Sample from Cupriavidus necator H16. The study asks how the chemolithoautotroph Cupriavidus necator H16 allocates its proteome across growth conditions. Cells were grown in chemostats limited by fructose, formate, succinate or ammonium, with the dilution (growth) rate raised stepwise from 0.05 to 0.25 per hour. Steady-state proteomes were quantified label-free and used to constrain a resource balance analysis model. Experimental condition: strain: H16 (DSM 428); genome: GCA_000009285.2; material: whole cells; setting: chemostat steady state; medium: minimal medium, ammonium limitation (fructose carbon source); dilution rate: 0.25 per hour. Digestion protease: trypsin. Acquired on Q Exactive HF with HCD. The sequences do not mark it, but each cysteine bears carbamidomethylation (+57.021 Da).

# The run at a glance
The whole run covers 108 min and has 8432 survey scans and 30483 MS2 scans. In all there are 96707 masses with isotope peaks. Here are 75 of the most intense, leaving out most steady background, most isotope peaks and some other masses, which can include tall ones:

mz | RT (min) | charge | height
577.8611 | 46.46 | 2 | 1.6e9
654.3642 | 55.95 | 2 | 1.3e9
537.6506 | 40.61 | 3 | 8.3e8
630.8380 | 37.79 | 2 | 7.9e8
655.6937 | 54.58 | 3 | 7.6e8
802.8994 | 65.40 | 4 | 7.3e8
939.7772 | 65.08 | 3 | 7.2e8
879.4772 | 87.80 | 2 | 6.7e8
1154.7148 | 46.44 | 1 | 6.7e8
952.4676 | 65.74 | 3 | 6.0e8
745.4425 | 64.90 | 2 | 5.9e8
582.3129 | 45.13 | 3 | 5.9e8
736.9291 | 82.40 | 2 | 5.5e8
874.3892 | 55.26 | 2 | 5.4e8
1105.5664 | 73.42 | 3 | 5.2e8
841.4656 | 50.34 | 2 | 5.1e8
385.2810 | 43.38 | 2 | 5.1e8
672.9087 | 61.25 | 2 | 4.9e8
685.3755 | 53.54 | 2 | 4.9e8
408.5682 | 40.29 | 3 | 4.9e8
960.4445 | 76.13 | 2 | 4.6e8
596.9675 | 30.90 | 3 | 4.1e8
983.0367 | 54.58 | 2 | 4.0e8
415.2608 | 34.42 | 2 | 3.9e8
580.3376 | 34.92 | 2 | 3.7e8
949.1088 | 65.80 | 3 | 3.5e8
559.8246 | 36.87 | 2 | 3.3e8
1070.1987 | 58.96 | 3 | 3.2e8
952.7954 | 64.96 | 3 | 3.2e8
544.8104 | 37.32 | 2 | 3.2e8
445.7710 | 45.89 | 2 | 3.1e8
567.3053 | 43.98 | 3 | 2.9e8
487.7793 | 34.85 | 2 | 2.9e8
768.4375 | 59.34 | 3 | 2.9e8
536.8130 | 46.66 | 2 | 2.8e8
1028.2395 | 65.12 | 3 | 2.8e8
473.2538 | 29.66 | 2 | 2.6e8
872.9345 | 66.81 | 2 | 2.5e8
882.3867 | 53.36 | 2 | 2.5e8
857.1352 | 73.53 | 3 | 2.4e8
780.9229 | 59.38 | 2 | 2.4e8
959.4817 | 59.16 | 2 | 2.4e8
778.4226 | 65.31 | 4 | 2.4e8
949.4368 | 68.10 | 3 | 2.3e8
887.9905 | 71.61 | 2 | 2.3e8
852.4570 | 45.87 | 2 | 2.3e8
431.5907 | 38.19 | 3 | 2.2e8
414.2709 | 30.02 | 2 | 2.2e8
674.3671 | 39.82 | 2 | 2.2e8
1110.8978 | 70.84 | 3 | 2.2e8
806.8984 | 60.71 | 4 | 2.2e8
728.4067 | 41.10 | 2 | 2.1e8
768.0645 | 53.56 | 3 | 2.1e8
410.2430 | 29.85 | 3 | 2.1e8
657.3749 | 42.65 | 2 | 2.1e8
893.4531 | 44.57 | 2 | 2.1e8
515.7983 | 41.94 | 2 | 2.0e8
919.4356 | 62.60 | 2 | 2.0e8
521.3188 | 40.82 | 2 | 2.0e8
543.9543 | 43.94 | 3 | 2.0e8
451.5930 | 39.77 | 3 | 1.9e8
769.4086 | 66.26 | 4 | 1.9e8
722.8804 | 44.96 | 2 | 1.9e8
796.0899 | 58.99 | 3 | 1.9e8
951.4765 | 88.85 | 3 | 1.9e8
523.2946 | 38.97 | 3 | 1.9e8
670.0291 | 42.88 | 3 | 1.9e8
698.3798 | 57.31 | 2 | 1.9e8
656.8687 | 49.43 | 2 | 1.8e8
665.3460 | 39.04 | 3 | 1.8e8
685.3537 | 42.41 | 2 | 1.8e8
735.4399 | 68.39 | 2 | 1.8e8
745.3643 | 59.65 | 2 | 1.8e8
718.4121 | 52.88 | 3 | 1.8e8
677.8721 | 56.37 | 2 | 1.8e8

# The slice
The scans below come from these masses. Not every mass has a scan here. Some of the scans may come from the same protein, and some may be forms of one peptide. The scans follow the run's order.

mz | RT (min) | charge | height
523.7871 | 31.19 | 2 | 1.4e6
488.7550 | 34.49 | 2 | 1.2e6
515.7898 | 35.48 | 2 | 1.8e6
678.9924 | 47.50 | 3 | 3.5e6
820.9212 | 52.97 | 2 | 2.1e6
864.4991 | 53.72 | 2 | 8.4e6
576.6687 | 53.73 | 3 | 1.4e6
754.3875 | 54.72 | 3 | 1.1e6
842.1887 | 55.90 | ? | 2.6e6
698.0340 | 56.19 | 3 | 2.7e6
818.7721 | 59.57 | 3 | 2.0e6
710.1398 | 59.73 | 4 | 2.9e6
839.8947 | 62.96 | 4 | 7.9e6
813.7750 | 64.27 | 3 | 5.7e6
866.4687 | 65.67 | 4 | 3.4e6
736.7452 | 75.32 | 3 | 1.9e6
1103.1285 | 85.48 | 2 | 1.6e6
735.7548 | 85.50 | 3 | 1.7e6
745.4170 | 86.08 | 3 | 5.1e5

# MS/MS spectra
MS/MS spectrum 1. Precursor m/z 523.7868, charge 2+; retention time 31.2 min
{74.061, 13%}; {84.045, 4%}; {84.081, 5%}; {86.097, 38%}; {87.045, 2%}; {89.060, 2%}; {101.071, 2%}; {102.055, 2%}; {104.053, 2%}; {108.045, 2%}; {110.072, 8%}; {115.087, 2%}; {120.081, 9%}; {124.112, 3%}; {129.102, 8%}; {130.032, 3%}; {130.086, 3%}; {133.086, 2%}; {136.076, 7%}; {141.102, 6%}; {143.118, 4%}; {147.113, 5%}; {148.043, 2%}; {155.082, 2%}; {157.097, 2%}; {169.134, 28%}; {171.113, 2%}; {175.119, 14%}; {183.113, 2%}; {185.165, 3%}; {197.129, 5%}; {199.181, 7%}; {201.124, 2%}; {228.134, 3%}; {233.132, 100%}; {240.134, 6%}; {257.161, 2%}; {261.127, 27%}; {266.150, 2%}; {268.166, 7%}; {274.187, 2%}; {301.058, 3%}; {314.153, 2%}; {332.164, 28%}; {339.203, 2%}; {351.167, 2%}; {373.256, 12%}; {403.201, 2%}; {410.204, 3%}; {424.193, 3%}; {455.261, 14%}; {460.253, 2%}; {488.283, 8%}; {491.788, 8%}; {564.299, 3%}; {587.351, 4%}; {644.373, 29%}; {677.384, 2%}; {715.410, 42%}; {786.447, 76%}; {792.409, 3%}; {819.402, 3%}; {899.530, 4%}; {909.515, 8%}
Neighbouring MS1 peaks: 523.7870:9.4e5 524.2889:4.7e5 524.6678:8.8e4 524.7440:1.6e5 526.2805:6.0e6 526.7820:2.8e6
Hits:
* M[+15.9949]IAAGVDVVR (99%)
Peak annotations:
86.097 → immonium L/I
104.053 → immonium M
129.102 → internal GV-CO
157.097 → internal GV
175.119 → y1
197.129 → b2-CH4SO
228.134 → internal AGV
233.132 → a2
257.161 → y2-NH3
261.127 → b2
268.166 → b3-CH4SO
274.187 → y2
314.153 → b3-H2O
332.164 → b3
339.203 → b4-CH4SO
373.256 → y3
403.201 → b4
488.283 → y4
491.788 → precursor-CH4SO^2
587.351 → y5
644.373 → y6
715.410 → y7
786.447 → y8
899.530 → y9

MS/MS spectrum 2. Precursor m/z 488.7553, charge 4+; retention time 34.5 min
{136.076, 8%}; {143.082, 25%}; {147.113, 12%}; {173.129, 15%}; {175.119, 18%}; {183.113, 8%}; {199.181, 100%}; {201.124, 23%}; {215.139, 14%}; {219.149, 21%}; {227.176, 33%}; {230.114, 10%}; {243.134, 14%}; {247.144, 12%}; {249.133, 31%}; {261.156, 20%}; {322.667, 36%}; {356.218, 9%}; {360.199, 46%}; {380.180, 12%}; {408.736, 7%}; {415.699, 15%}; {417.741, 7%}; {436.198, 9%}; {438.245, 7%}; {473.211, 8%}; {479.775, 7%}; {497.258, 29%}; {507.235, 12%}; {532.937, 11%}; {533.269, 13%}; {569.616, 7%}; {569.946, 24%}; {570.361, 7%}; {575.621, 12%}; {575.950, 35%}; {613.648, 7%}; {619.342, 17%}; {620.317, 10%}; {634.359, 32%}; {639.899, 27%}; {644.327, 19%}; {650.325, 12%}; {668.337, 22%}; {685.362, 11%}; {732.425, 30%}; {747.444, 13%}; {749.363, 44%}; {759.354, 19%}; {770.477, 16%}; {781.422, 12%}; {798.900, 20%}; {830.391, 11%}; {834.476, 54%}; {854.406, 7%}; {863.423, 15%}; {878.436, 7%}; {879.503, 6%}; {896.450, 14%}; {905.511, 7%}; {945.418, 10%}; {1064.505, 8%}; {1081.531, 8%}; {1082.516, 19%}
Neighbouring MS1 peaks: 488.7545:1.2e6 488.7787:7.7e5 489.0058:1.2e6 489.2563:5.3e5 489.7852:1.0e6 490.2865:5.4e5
Hits:
* IIEVARPDLNADFHGQR via the M+1 peak (90%)
Peak annotations:
175.119 → y1
199.181 → a2
227.176 → b2
249.133 → y4^2
322.667 → y5^2
356.218 → b3
360.199 → y3
380.180 → y6^2
415.699 → y7^2
497.258 → y4
575.621 → y15^3
575.950 → y15^3+i
644.327 → y5
759.354 → y6
830.391 → y7
854.406 → y15-NH3^2

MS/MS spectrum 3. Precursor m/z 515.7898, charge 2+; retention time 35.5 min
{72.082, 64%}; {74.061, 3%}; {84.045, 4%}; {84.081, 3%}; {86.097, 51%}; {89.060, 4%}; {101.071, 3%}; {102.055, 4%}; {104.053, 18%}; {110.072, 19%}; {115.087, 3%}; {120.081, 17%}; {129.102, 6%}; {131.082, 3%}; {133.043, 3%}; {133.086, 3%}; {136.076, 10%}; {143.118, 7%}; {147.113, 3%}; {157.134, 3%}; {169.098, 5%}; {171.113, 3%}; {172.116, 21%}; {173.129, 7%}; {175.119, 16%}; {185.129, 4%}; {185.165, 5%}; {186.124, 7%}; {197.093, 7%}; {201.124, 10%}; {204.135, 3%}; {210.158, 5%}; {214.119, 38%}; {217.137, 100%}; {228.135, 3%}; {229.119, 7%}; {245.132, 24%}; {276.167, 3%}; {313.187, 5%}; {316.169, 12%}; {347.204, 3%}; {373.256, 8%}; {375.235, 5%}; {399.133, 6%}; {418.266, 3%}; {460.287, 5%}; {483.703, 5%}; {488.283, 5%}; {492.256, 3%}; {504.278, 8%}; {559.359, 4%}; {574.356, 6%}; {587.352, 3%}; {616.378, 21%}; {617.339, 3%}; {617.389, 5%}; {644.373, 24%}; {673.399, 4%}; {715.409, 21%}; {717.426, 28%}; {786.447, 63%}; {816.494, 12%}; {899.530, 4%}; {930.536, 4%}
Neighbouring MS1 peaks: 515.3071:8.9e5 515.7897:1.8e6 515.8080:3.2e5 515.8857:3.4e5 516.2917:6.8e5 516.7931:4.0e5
Against scan 1, this peptide measures about 15.99 Da lighter. Recurring here: scan 1's y1, y3, y4, y5, y6, y7, y8 and y9. Shifted by that mass: that scan's b2 to 245.132, b3 to 316.169.
Hits:
* MIAAGVDVVR (99%)
Peak annotations:
72.082 → immonium V
86.097 → immonium L/I
104.053 → immonium M
157.134 → internal IA-CO
175.119 → y1
185.129 → internal IA
217.137 → a2
228.135 → internal AGV
245.132 → b2
316.169 → b3
373.256 → y3
488.283 → y4
587.352 → y5
644.373 → y6
715.409 → y7
786.447 → y8
899.530 → y9
Likely co-fragmented peptide: VNVTGVLATR, 2+, precursor 515.31. Ions: b2 214.119, y2 276.167, b3 313.187, y3 347.204, y4 460.287, y5 559.359, y6 616.378, y7 717.426, y8 816.494, y9 930.536

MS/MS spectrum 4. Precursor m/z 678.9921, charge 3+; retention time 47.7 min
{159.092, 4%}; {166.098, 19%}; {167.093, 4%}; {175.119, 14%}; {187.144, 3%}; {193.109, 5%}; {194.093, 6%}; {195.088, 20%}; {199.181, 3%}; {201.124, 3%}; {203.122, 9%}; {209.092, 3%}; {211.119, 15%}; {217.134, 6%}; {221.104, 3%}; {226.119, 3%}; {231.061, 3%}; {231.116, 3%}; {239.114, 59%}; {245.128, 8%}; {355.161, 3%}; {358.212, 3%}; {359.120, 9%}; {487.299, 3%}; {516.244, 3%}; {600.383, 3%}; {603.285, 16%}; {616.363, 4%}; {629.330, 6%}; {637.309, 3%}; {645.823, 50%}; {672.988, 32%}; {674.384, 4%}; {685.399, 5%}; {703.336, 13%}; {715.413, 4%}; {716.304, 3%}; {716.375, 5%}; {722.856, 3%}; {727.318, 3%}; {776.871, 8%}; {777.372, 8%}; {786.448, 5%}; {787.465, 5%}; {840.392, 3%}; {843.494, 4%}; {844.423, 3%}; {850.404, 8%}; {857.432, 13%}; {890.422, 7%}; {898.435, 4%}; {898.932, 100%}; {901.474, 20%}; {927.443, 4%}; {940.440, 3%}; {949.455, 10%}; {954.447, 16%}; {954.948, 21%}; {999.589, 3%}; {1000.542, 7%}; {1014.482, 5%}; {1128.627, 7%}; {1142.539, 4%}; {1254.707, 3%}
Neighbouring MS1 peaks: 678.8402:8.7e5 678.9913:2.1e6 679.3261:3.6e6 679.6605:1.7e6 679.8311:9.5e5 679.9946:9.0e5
Hits:
* VGDPFILDSSCQLGNEQR (90%)
Peak annotations:
175.119 → y1
516.244 → b5
603.285 → y5
629.330 → b6
672.988 → precursor-H2O^3
716.375 → y6
844.423 → y7
857.432 → b8

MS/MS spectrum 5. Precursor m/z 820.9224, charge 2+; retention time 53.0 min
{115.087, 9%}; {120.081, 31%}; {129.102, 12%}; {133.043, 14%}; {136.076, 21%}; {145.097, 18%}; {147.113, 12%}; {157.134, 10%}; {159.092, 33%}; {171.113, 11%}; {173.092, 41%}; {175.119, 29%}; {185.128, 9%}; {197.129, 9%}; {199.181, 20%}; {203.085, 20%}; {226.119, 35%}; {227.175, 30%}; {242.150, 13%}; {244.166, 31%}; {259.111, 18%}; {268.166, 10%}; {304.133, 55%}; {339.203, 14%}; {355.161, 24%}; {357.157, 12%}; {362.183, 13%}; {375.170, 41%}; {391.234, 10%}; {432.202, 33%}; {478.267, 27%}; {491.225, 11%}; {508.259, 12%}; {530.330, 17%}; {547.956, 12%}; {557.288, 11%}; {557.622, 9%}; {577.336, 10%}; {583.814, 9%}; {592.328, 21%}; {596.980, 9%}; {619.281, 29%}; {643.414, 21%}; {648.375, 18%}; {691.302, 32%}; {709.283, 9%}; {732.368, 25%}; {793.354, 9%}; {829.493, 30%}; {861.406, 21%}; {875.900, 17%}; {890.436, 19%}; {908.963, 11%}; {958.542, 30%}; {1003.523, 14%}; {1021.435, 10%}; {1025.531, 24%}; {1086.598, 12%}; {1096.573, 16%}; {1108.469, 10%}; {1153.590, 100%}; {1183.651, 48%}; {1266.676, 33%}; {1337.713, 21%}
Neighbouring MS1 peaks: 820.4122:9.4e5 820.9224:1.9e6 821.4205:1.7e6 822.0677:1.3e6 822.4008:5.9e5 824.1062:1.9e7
Hits:
* TAMALGADYVAVSFPK (99%)
Peak annotations:
120.081 → immonium F
129.102 → y1-H2O
136.076 → immonium Y
145.097 → a2
147.113 → y1
173.092 → b2
242.150 → internal ALG
244.166 → y2
304.133 → b3
357.157 → b4-H2O
375.170 → b4
391.234 → y3
478.267 → y4
577.336 → y5
648.375 → y6
1025.531 → y9
1096.573 → y10
1153.590 → y11
1266.676 → y12
1337.713 → y13

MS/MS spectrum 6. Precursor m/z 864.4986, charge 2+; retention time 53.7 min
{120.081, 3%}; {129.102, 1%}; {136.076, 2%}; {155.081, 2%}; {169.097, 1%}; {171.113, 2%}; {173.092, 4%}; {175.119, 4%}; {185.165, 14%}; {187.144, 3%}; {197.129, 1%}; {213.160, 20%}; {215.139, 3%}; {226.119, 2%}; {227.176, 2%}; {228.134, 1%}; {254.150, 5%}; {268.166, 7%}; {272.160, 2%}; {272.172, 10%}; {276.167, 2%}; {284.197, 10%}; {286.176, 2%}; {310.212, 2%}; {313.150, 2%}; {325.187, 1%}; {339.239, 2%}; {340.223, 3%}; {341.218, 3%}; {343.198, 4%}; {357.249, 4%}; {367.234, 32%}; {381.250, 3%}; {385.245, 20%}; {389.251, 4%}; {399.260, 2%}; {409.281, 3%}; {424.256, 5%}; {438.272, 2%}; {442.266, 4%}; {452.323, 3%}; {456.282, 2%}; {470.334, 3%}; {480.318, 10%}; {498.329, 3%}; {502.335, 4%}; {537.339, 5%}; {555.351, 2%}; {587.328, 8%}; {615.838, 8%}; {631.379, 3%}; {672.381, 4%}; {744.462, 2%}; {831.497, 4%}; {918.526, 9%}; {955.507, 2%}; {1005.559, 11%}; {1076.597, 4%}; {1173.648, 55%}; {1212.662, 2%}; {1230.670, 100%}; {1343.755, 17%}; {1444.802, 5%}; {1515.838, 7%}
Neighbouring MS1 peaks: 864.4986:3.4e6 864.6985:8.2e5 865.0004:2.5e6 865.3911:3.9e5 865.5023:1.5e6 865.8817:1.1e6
Hits:
* IVATIGPASSSLEILTR (99%)
Peak annotations:
155.081 → internal GP
169.097 → internal PA
171.113 → internal VA
173.092 → internal AT
175.119 → y1
185.165 → a2
187.144 → internal TI-CO
197.129 → internal TI-H2O
213.160 → b2
215.139 → internal TI
226.119 → internal GPA
227.176 → internal IL
254.150 → internal VAT-H2O
268.166 → internal IGP
272.160 → internal VAT
276.167 → y2
284.197 → b3
286.176 → internal ATI
313.150 → internal GPAS
343.198 → internal ATIG
357.249 → a4
367.234 → b4-H2O
385.245 → b4
389.251 → y3
470.334 → a5
480.318 → b5-H2O
498.329 → b5
502.335 → y4
537.339 → b6-H2O
555.351 → b6
587.328 → y11^2
615.838 → y12^2
631.379 → y5
672.381 → y13^2
744.462 → y6
831.497 → y7
918.526 → y8
1005.559 → y9
1076.597 → y10
1173.648 → y11
1212.662 → y12-H2O
1230.670 → y12
1343.755 → y13
1444.802 → y14
1515.838 → y15

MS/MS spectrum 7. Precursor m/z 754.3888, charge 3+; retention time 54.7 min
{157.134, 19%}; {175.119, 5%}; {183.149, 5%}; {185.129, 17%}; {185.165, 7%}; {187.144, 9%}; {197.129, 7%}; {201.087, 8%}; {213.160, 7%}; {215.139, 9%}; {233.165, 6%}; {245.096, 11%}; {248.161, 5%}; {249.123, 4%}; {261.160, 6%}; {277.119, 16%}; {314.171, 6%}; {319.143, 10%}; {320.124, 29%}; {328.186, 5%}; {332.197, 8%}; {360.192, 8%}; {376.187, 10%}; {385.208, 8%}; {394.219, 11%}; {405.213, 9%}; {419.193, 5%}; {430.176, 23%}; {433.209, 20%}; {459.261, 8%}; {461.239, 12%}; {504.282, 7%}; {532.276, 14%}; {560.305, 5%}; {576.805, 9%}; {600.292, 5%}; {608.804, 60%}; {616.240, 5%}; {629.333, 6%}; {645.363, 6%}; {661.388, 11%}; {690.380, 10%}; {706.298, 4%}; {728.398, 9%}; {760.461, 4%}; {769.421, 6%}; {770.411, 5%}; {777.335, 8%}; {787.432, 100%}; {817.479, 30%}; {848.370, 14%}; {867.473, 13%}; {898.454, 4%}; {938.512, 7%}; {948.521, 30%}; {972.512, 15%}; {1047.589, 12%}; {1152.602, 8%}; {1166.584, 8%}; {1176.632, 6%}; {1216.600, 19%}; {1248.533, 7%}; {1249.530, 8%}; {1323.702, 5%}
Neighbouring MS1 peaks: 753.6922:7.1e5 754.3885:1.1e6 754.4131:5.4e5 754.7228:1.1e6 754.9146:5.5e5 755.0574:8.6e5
Hits:
* GDFIVLTIGEPM[+15.9949]GQPGGTNTLK (90%)
Peak annotations:
185.165 → internal IV-CO
187.144 → internal LT-CO
197.129 → internal LT-H2O
213.160 → internal IV
215.139 → internal LT
233.165 → internal FI-CO
245.096 → internal PM[+15.9949]
261.160 → internal FI
320.124 → b3
376.187 → internal DFI
394.219 → y8^2
405.213 → a4
430.176 → internal PM[+15.9949]GQ
433.209 → b4
504.282 → a5
532.276 → b5
576.805 → y12-CH4SO^2
600.292 → y12-NH3^2
608.804 → y12^2
645.363 → b6
690.380 → y7
728.398 → b7-H2O
769.421 → y8-H2O
770.411 → y8-NH3
787.432 → y8
972.512 → y10
1152.602 → y12-CH4SO
1216.600 → y12

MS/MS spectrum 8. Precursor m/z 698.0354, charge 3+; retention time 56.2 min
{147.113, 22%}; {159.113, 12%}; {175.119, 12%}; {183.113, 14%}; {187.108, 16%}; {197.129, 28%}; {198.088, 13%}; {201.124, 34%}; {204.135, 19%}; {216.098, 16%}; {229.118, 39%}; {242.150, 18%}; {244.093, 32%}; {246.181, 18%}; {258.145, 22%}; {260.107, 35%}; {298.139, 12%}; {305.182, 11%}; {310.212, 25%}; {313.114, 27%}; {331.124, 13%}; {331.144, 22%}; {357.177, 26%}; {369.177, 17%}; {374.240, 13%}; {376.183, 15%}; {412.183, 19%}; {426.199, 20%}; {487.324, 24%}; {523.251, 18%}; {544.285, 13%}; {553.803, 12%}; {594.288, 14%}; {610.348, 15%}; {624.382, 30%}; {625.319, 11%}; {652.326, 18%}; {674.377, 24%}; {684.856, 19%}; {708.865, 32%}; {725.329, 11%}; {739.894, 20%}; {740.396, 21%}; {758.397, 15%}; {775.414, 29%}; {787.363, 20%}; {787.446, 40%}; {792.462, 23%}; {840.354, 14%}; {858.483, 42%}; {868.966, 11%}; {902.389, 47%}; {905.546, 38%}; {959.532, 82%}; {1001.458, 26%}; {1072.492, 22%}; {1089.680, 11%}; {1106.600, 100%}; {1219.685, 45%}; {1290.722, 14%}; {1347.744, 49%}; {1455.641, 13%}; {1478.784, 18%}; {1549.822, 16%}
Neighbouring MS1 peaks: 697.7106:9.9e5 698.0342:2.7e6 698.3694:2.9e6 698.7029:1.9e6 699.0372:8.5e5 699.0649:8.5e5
Hits:
* IDQSVAMGALFTAYHLQVK (99%)
Peak annotations:
147.113 → y1
159.113 → internal SV-CO
187.108 → internal SV
198.088 → internal QS-H2O
201.124 → a2
216.098 → internal QS
229.118 → b2
242.150 → internal LQ
244.093 → internal DQ
246.181 → y2
258.145 → internal SVA
260.107 → internal AMG
313.114 → internal DQS-H2O
331.124 → internal DQS
331.144 → internal AMGA
357.177 → b3
374.240 → y3
426.199 → b4-H2O
487.324 → y4
553.803 → y9^2
610.348 → y10^2
624.382 → y5
674.377 → y12^2
739.894 → y13^2
740.396 → y13^2+i
775.414 → y14^2
787.446 → y6
858.483 → y7
959.532 → y8
1106.600 → y9
1219.685 → y10
1290.722 → y11
1347.744 → y12
1478.784 → y13
1549.822 → y14

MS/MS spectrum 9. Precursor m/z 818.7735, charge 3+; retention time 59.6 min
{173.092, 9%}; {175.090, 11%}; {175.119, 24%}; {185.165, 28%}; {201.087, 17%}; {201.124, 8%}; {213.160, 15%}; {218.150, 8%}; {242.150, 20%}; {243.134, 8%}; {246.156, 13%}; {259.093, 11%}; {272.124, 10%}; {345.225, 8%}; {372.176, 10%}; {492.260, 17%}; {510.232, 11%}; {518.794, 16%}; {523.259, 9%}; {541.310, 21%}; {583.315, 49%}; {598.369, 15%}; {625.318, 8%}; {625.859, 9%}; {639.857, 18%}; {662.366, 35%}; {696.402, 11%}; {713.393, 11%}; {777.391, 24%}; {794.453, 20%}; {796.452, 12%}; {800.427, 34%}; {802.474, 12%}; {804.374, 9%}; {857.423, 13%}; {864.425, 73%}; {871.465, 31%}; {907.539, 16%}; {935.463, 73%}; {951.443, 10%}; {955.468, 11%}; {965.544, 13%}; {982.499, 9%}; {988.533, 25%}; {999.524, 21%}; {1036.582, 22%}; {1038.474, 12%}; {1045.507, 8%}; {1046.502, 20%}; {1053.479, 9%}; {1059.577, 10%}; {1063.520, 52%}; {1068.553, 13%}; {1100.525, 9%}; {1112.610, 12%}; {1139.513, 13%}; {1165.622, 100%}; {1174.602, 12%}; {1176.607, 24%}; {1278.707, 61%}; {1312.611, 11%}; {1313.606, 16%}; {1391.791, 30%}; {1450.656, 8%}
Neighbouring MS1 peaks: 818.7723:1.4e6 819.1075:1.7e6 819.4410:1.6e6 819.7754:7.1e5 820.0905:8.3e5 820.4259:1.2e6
Hits:
* AEAIRPGVLEEILQASDGIM[+15.9949]VAR (99%)
Peak annotations:
173.092 → a2
175.119 → y1
185.165 → internal VL-CO
201.087 → b2
213.160 → internal VL
242.150 → internal LQ
243.134 → internal LE
246.156 → y2
259.093 → internal EE
272.124 → b3
345.225 → y3
372.176 → internal LEE
492.260 → y4
518.794 → b10^2
523.259 → y10-H2O^2
541.310 → b5
583.315 → b11^2
598.369 → y6-CH4SO
625.318 → internal PGVLEE
639.857 → b12^2
662.366 → y6
696.402 → b13^2
713.393 → y7-CH4SO
777.391 → y7
794.453 → b8
800.427 → y8-CH4SO
864.425 → y8
871.465 → y16-H2O^2
907.539 → b9
935.463 → y9
999.524 → y10-CH4SO
1036.582 → b10
1045.507 → y10-H2O
1046.502 → y10-NH3
1063.520 → y10
1112.610 → y11-CH4SO
1165.622 → b11
1176.607 → y11
1278.707 → b12
1391.791 → b13
Likely co-fragmented peptide: HYLQFSDFTPDEYEYLLDR, 3+, precursor 817.71. Ions: b8 1038.474, y8 1100.525, b9 1139.513, y10 1312.611

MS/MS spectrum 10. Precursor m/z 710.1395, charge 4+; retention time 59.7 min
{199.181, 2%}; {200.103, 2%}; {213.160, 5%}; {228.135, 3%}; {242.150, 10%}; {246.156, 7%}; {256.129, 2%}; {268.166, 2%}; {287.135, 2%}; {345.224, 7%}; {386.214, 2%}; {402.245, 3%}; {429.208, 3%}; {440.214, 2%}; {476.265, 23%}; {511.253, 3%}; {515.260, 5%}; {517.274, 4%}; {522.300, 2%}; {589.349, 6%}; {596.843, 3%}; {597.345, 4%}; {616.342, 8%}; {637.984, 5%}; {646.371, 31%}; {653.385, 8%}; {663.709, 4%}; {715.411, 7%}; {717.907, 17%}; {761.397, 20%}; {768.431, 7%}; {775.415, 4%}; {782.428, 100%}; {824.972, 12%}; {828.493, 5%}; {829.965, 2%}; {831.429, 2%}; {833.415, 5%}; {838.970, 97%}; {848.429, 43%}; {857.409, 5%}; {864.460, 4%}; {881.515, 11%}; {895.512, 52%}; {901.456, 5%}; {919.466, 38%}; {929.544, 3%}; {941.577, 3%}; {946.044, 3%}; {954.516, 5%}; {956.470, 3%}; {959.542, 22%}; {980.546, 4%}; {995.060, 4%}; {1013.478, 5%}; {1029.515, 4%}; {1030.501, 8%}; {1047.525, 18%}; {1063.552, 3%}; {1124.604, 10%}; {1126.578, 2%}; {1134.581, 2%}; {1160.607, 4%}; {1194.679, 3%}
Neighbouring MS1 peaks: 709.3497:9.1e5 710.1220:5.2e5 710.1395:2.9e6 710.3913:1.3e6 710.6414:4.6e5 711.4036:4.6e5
Hits:
* IERAEAIRPGVLEEILQASDGIMVAR via the M+1 peak (99%)
Peak annotations:
200.103 → internal QA
213.160 → internal VL
242.150 → internal LQ
246.156 → y2
287.135 → internal QAS
345.224 → y3
476.265 → y4
515.260 → y10-H2O^2
589.349 → y5
596.843 → b11^2
597.345 → b16^3
646.371 → y6
653.385 → b12^2
663.709 → b18^3
717.907 → b13^2
761.397 → y7
782.428 → b14^2
829.965 → b15-H2O^2
838.970 → b15^2
848.429 → y8
864.460 → b24^3
895.512 → b16^2
901.456 → y9-H2O
919.466 → y9
959.542 → b17^2
995.060 → b18^2
1029.515 → y10-H2O
1030.501 → y10-NH3
1047.525 → y10
1124.604 → b21^2
1160.607 → y11

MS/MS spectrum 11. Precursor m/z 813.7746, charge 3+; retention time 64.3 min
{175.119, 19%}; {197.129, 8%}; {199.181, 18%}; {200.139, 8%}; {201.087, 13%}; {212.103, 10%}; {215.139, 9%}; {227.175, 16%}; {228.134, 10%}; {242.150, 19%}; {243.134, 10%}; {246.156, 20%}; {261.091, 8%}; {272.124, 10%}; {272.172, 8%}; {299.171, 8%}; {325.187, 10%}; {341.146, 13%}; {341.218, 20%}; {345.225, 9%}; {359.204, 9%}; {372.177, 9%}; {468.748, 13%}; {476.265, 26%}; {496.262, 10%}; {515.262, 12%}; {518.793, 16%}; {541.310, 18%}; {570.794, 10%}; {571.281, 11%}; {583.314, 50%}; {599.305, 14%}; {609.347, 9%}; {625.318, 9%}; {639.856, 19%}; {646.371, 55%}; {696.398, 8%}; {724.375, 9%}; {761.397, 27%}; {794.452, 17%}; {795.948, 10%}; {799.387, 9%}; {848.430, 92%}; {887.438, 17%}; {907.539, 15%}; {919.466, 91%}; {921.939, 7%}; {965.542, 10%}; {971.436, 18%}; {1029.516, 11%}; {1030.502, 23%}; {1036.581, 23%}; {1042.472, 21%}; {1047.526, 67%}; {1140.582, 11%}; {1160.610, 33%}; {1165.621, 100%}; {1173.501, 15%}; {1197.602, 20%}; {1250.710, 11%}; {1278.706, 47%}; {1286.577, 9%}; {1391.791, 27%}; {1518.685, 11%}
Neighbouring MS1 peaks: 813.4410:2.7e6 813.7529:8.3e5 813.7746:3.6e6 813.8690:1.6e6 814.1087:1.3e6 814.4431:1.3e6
Hits:
* AEAIRPGVLEEILQASDGIMVAR via the M+1 peak (99%)
Peak annotations:
175.119 → y1
199.181 → internal IL-CO
201.087 → b2
215.139 → internal LE-CO
227.175 → internal IL
242.150 → internal LQ
243.134 → internal LE
246.156 → y2
272.124 → b3
345.225 → y3
372.177 → internal LEE
476.265 → y4
515.262 → y10-H2O^2
518.793 → b10^2
541.310 → b5
583.314 → b11^2
625.318 → internal PGVLEE
639.856 → b12^2
646.371 → y6
696.398 → b13^2
761.397 → y7
794.452 → b8
795.948 → b15^2
848.430 → y8
907.539 → b9
919.466 → y9
1029.516 → y10-H2O
1030.502 → y10-NH3
1036.581 → b10
1047.526 → y10
1160.610 → y11
1165.621 → b11
1250.710 → a12
1278.706 → b12
1391.791 → b13

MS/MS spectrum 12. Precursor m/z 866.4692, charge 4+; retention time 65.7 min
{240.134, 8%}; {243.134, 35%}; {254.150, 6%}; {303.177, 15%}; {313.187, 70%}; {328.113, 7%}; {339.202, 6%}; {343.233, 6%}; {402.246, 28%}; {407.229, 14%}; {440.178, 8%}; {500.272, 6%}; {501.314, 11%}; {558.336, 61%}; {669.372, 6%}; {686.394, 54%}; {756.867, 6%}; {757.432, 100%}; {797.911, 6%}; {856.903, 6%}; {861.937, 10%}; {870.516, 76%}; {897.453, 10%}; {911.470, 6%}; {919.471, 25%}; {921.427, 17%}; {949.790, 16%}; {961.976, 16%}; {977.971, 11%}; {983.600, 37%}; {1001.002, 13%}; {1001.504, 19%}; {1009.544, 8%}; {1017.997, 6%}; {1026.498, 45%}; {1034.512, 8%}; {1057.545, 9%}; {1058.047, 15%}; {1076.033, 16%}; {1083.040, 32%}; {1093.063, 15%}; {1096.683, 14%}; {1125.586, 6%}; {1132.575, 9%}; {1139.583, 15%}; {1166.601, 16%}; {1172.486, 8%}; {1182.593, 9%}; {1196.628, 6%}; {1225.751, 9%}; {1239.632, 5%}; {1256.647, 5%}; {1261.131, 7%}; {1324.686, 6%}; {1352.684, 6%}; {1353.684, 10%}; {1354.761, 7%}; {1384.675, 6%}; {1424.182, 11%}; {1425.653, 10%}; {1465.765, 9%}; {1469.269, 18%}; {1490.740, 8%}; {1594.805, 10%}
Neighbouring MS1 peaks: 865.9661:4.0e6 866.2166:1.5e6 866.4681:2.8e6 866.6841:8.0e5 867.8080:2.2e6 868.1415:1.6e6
Hits:
* NVVPLPLQSSADRDTALEQAEELLLAQGVVQR via the M+3 peak (90%)
Peak annotations:
243.134 → internal LE
303.177 → y2
313.187 → b3
339.202 → internal PLQ
402.246 → y3
501.314 → y4
558.336 → y5
669.372 → y6-NH3
686.394 → y6
757.432 → y7
870.516 → y8
983.600 → y9
1096.683 → y10
1182.593 → b22^2
1256.647 → y23^2
1354.761 → y12
1469.269 → y27^2

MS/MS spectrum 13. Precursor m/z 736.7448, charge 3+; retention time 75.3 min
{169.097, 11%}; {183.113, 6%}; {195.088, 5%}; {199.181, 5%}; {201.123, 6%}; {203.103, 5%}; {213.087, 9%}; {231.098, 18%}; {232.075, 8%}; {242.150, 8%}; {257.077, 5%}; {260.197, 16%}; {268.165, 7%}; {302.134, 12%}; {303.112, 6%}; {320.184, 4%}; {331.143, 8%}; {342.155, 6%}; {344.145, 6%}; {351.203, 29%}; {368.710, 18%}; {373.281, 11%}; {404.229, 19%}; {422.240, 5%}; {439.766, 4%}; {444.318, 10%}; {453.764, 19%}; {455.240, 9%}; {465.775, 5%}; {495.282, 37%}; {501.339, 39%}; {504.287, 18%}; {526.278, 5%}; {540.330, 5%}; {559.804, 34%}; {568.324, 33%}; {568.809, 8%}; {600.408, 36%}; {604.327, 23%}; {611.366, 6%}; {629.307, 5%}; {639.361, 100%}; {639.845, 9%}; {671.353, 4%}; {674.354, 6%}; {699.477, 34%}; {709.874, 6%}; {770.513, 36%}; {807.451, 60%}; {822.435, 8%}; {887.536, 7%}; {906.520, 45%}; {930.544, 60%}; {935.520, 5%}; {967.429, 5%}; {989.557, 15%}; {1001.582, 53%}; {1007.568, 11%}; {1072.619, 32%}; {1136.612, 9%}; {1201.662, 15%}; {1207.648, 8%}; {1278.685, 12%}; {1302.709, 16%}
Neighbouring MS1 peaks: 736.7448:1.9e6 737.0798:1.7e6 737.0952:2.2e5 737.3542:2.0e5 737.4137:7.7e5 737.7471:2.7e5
Hits:
* HGFLIAPAVTEAACAVVGALLK (99%)
Peak annotations:
169.097 → internal AP
183.113 → internal VT-H2O
195.088 → b2
201.123 → internal VT
203.103 → internal TE-CO
213.087 → internal TE-H2O
231.098 → internal TE
232.075 → internal AC
242.150 → internal GAL
260.197 → y2
268.165 → internal PAV
302.134 → internal TEA
303.112 → internal AAC
320.184 → b6^2
331.143 → internal CAV
342.155 → b3
368.710 → b7^2
373.281 → y3
404.229 → b8^2
444.318 → y4
453.764 → b9^2
455.240 → b4
465.775 → y9^2
495.282 → b10-H2O^2
501.339 → y5
504.287 → b10^2
540.330 → a5
559.804 → b11-H2O^2
568.324 → b5
568.809 → b11^2
600.408 → y6
604.327 → b12^2
611.366 → a6
639.361 → b6
639.845 → b13^2
699.477 → y7
770.513 → y8
807.451 → b8
906.520 → b9
930.544 → y9
989.557 → b10-H2O
1001.582 → y10
1007.568 → b10
1072.619 → y11
1136.612 → b11
1201.662 → y12
1207.648 → b12
1278.685 → b13
1302.709 → y13

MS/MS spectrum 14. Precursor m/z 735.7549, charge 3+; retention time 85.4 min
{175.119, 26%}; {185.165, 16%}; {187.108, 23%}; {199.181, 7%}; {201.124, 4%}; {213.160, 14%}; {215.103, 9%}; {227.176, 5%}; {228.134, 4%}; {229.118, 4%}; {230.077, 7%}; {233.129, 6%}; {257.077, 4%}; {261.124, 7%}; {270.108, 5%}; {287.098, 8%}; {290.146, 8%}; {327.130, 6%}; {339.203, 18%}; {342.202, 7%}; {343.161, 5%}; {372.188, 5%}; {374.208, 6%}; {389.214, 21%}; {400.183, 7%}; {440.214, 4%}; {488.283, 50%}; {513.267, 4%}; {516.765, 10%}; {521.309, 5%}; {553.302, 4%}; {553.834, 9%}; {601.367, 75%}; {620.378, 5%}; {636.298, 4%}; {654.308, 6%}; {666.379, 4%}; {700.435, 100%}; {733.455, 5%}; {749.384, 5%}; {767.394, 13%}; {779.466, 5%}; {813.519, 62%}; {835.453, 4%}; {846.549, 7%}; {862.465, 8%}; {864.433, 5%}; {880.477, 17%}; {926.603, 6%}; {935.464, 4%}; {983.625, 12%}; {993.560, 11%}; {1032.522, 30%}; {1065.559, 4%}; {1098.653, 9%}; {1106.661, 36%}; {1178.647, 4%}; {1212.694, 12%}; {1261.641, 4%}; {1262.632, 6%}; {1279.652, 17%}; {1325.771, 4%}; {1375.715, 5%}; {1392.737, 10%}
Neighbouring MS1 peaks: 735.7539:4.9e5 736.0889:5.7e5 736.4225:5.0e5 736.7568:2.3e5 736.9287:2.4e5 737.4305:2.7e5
Hits:
* DVGPGDLLLLNDGLIVLVVDR (99%)
Peak annotations:
175.119 → y1
185.165 → internal IV-CO
187.108 → a2
199.181 → internal LL-CO
201.124 → internal DL-CO
213.160 → internal IV
215.103 → b2
227.176 → internal LL
228.134 → internal LN
229.118 → internal DL
230.077 → internal ND
270.108 → internal PGD
287.098 → internal NDG
290.146 → y2
327.130 → internal GPGD
342.202 → internal DLL
343.161 → internal LND
372.188 → y3-NH3
389.214 → y3
400.183 → internal LNDG
488.283 → y4
601.367 → y5
636.298 → b7-H2O
654.308 → b7
700.435 → y6
749.384 → b8-H2O
767.394 → b8
813.519 → y7
862.465 → b9-H2O
880.477 → b9
926.603 → y8
983.625 → y9
993.560 → b10
1098.653 → y10
1212.694 → y11
1261.641 → b13-H2O
1262.632 → b13-NH3
1279.652 → b13
1325.771 → y12
1375.715 → b14-NH3
1392.737 → b14

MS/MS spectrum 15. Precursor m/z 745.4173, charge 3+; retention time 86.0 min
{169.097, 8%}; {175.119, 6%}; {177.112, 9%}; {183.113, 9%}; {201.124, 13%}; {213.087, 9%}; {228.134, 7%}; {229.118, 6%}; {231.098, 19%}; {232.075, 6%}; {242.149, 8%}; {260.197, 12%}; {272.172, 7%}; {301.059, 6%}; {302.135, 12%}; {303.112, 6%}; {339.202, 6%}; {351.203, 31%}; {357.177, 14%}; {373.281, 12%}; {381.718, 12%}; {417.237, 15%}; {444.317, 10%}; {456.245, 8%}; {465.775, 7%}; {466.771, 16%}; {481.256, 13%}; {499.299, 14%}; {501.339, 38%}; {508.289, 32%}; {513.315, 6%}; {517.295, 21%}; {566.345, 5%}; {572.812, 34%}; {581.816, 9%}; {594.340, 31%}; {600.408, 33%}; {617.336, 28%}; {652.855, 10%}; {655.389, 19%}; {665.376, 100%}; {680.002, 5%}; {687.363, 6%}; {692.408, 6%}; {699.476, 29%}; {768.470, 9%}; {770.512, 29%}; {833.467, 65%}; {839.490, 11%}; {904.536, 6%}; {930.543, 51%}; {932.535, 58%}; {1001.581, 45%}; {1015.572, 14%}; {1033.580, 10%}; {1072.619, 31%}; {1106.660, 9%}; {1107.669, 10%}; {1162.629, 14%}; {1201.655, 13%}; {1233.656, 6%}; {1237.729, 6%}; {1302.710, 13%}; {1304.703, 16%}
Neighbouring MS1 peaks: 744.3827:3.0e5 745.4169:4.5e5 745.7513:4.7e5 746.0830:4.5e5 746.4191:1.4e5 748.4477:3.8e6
Hits: unassigned

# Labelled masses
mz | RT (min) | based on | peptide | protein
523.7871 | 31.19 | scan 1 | M[+15.9949]IAAGVDVVR | pyk1
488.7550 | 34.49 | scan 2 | IIEVARPDLNADFHGQR via the M+1 peak | purM
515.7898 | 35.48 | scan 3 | MIAAGVDVVR | pyk1
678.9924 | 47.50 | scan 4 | VGDPFILDSSCQLGNEQR | pyk1
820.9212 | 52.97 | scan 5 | TAMALGADYVAVSFPK | pyk1
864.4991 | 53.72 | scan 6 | IVATIGPASSSLEILTR | pyk1
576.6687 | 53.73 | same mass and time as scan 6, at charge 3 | IVATIGPASSSLEILTR | pyk1
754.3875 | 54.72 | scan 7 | GDFIVLTIGEPM[+15.9949]GQPGGTNTLK | pyk1
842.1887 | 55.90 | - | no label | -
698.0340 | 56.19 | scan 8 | IDQSVAMGALFTAYHLQVK | pyk1
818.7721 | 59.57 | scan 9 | AEAIRPGVLEEILQASDGIM[+15.9949]VAR | pyk1
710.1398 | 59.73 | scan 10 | IERAEAIRPGVLEEILQASDGIMVAR via the M+1 peak | pyk1
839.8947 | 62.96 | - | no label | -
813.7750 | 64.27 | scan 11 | AEAIRPGVLEEILQASDGIMVAR via the M+1 peak | pyk1
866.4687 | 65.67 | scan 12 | NVVPLPLQSSADRDTALEQAEELLLAQGVVQR via the M+3 peak | pyk1
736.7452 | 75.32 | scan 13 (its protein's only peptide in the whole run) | HGFLIAPAVTEAACAVVGALLK | thiO (rests on one peptide)
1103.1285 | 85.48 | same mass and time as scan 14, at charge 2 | DVGPGDLLLLNDGLIVLVVDR | pyk1
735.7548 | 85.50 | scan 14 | DVGPGDLLLLNDGLIVLVVDR | pyk1
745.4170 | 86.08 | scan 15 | no label | -

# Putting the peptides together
- Scans 1, 3, 4, 5, 6, 7, 8, 9, 10, 11, 12 and 14: 10 peptides of Pyruvate kinase (pyk1, Q0KE55). These scans cover residues 7-33, 87-104, 115-135, 179-194, 223-248, 359-377 and 419-472 of its 478 residues.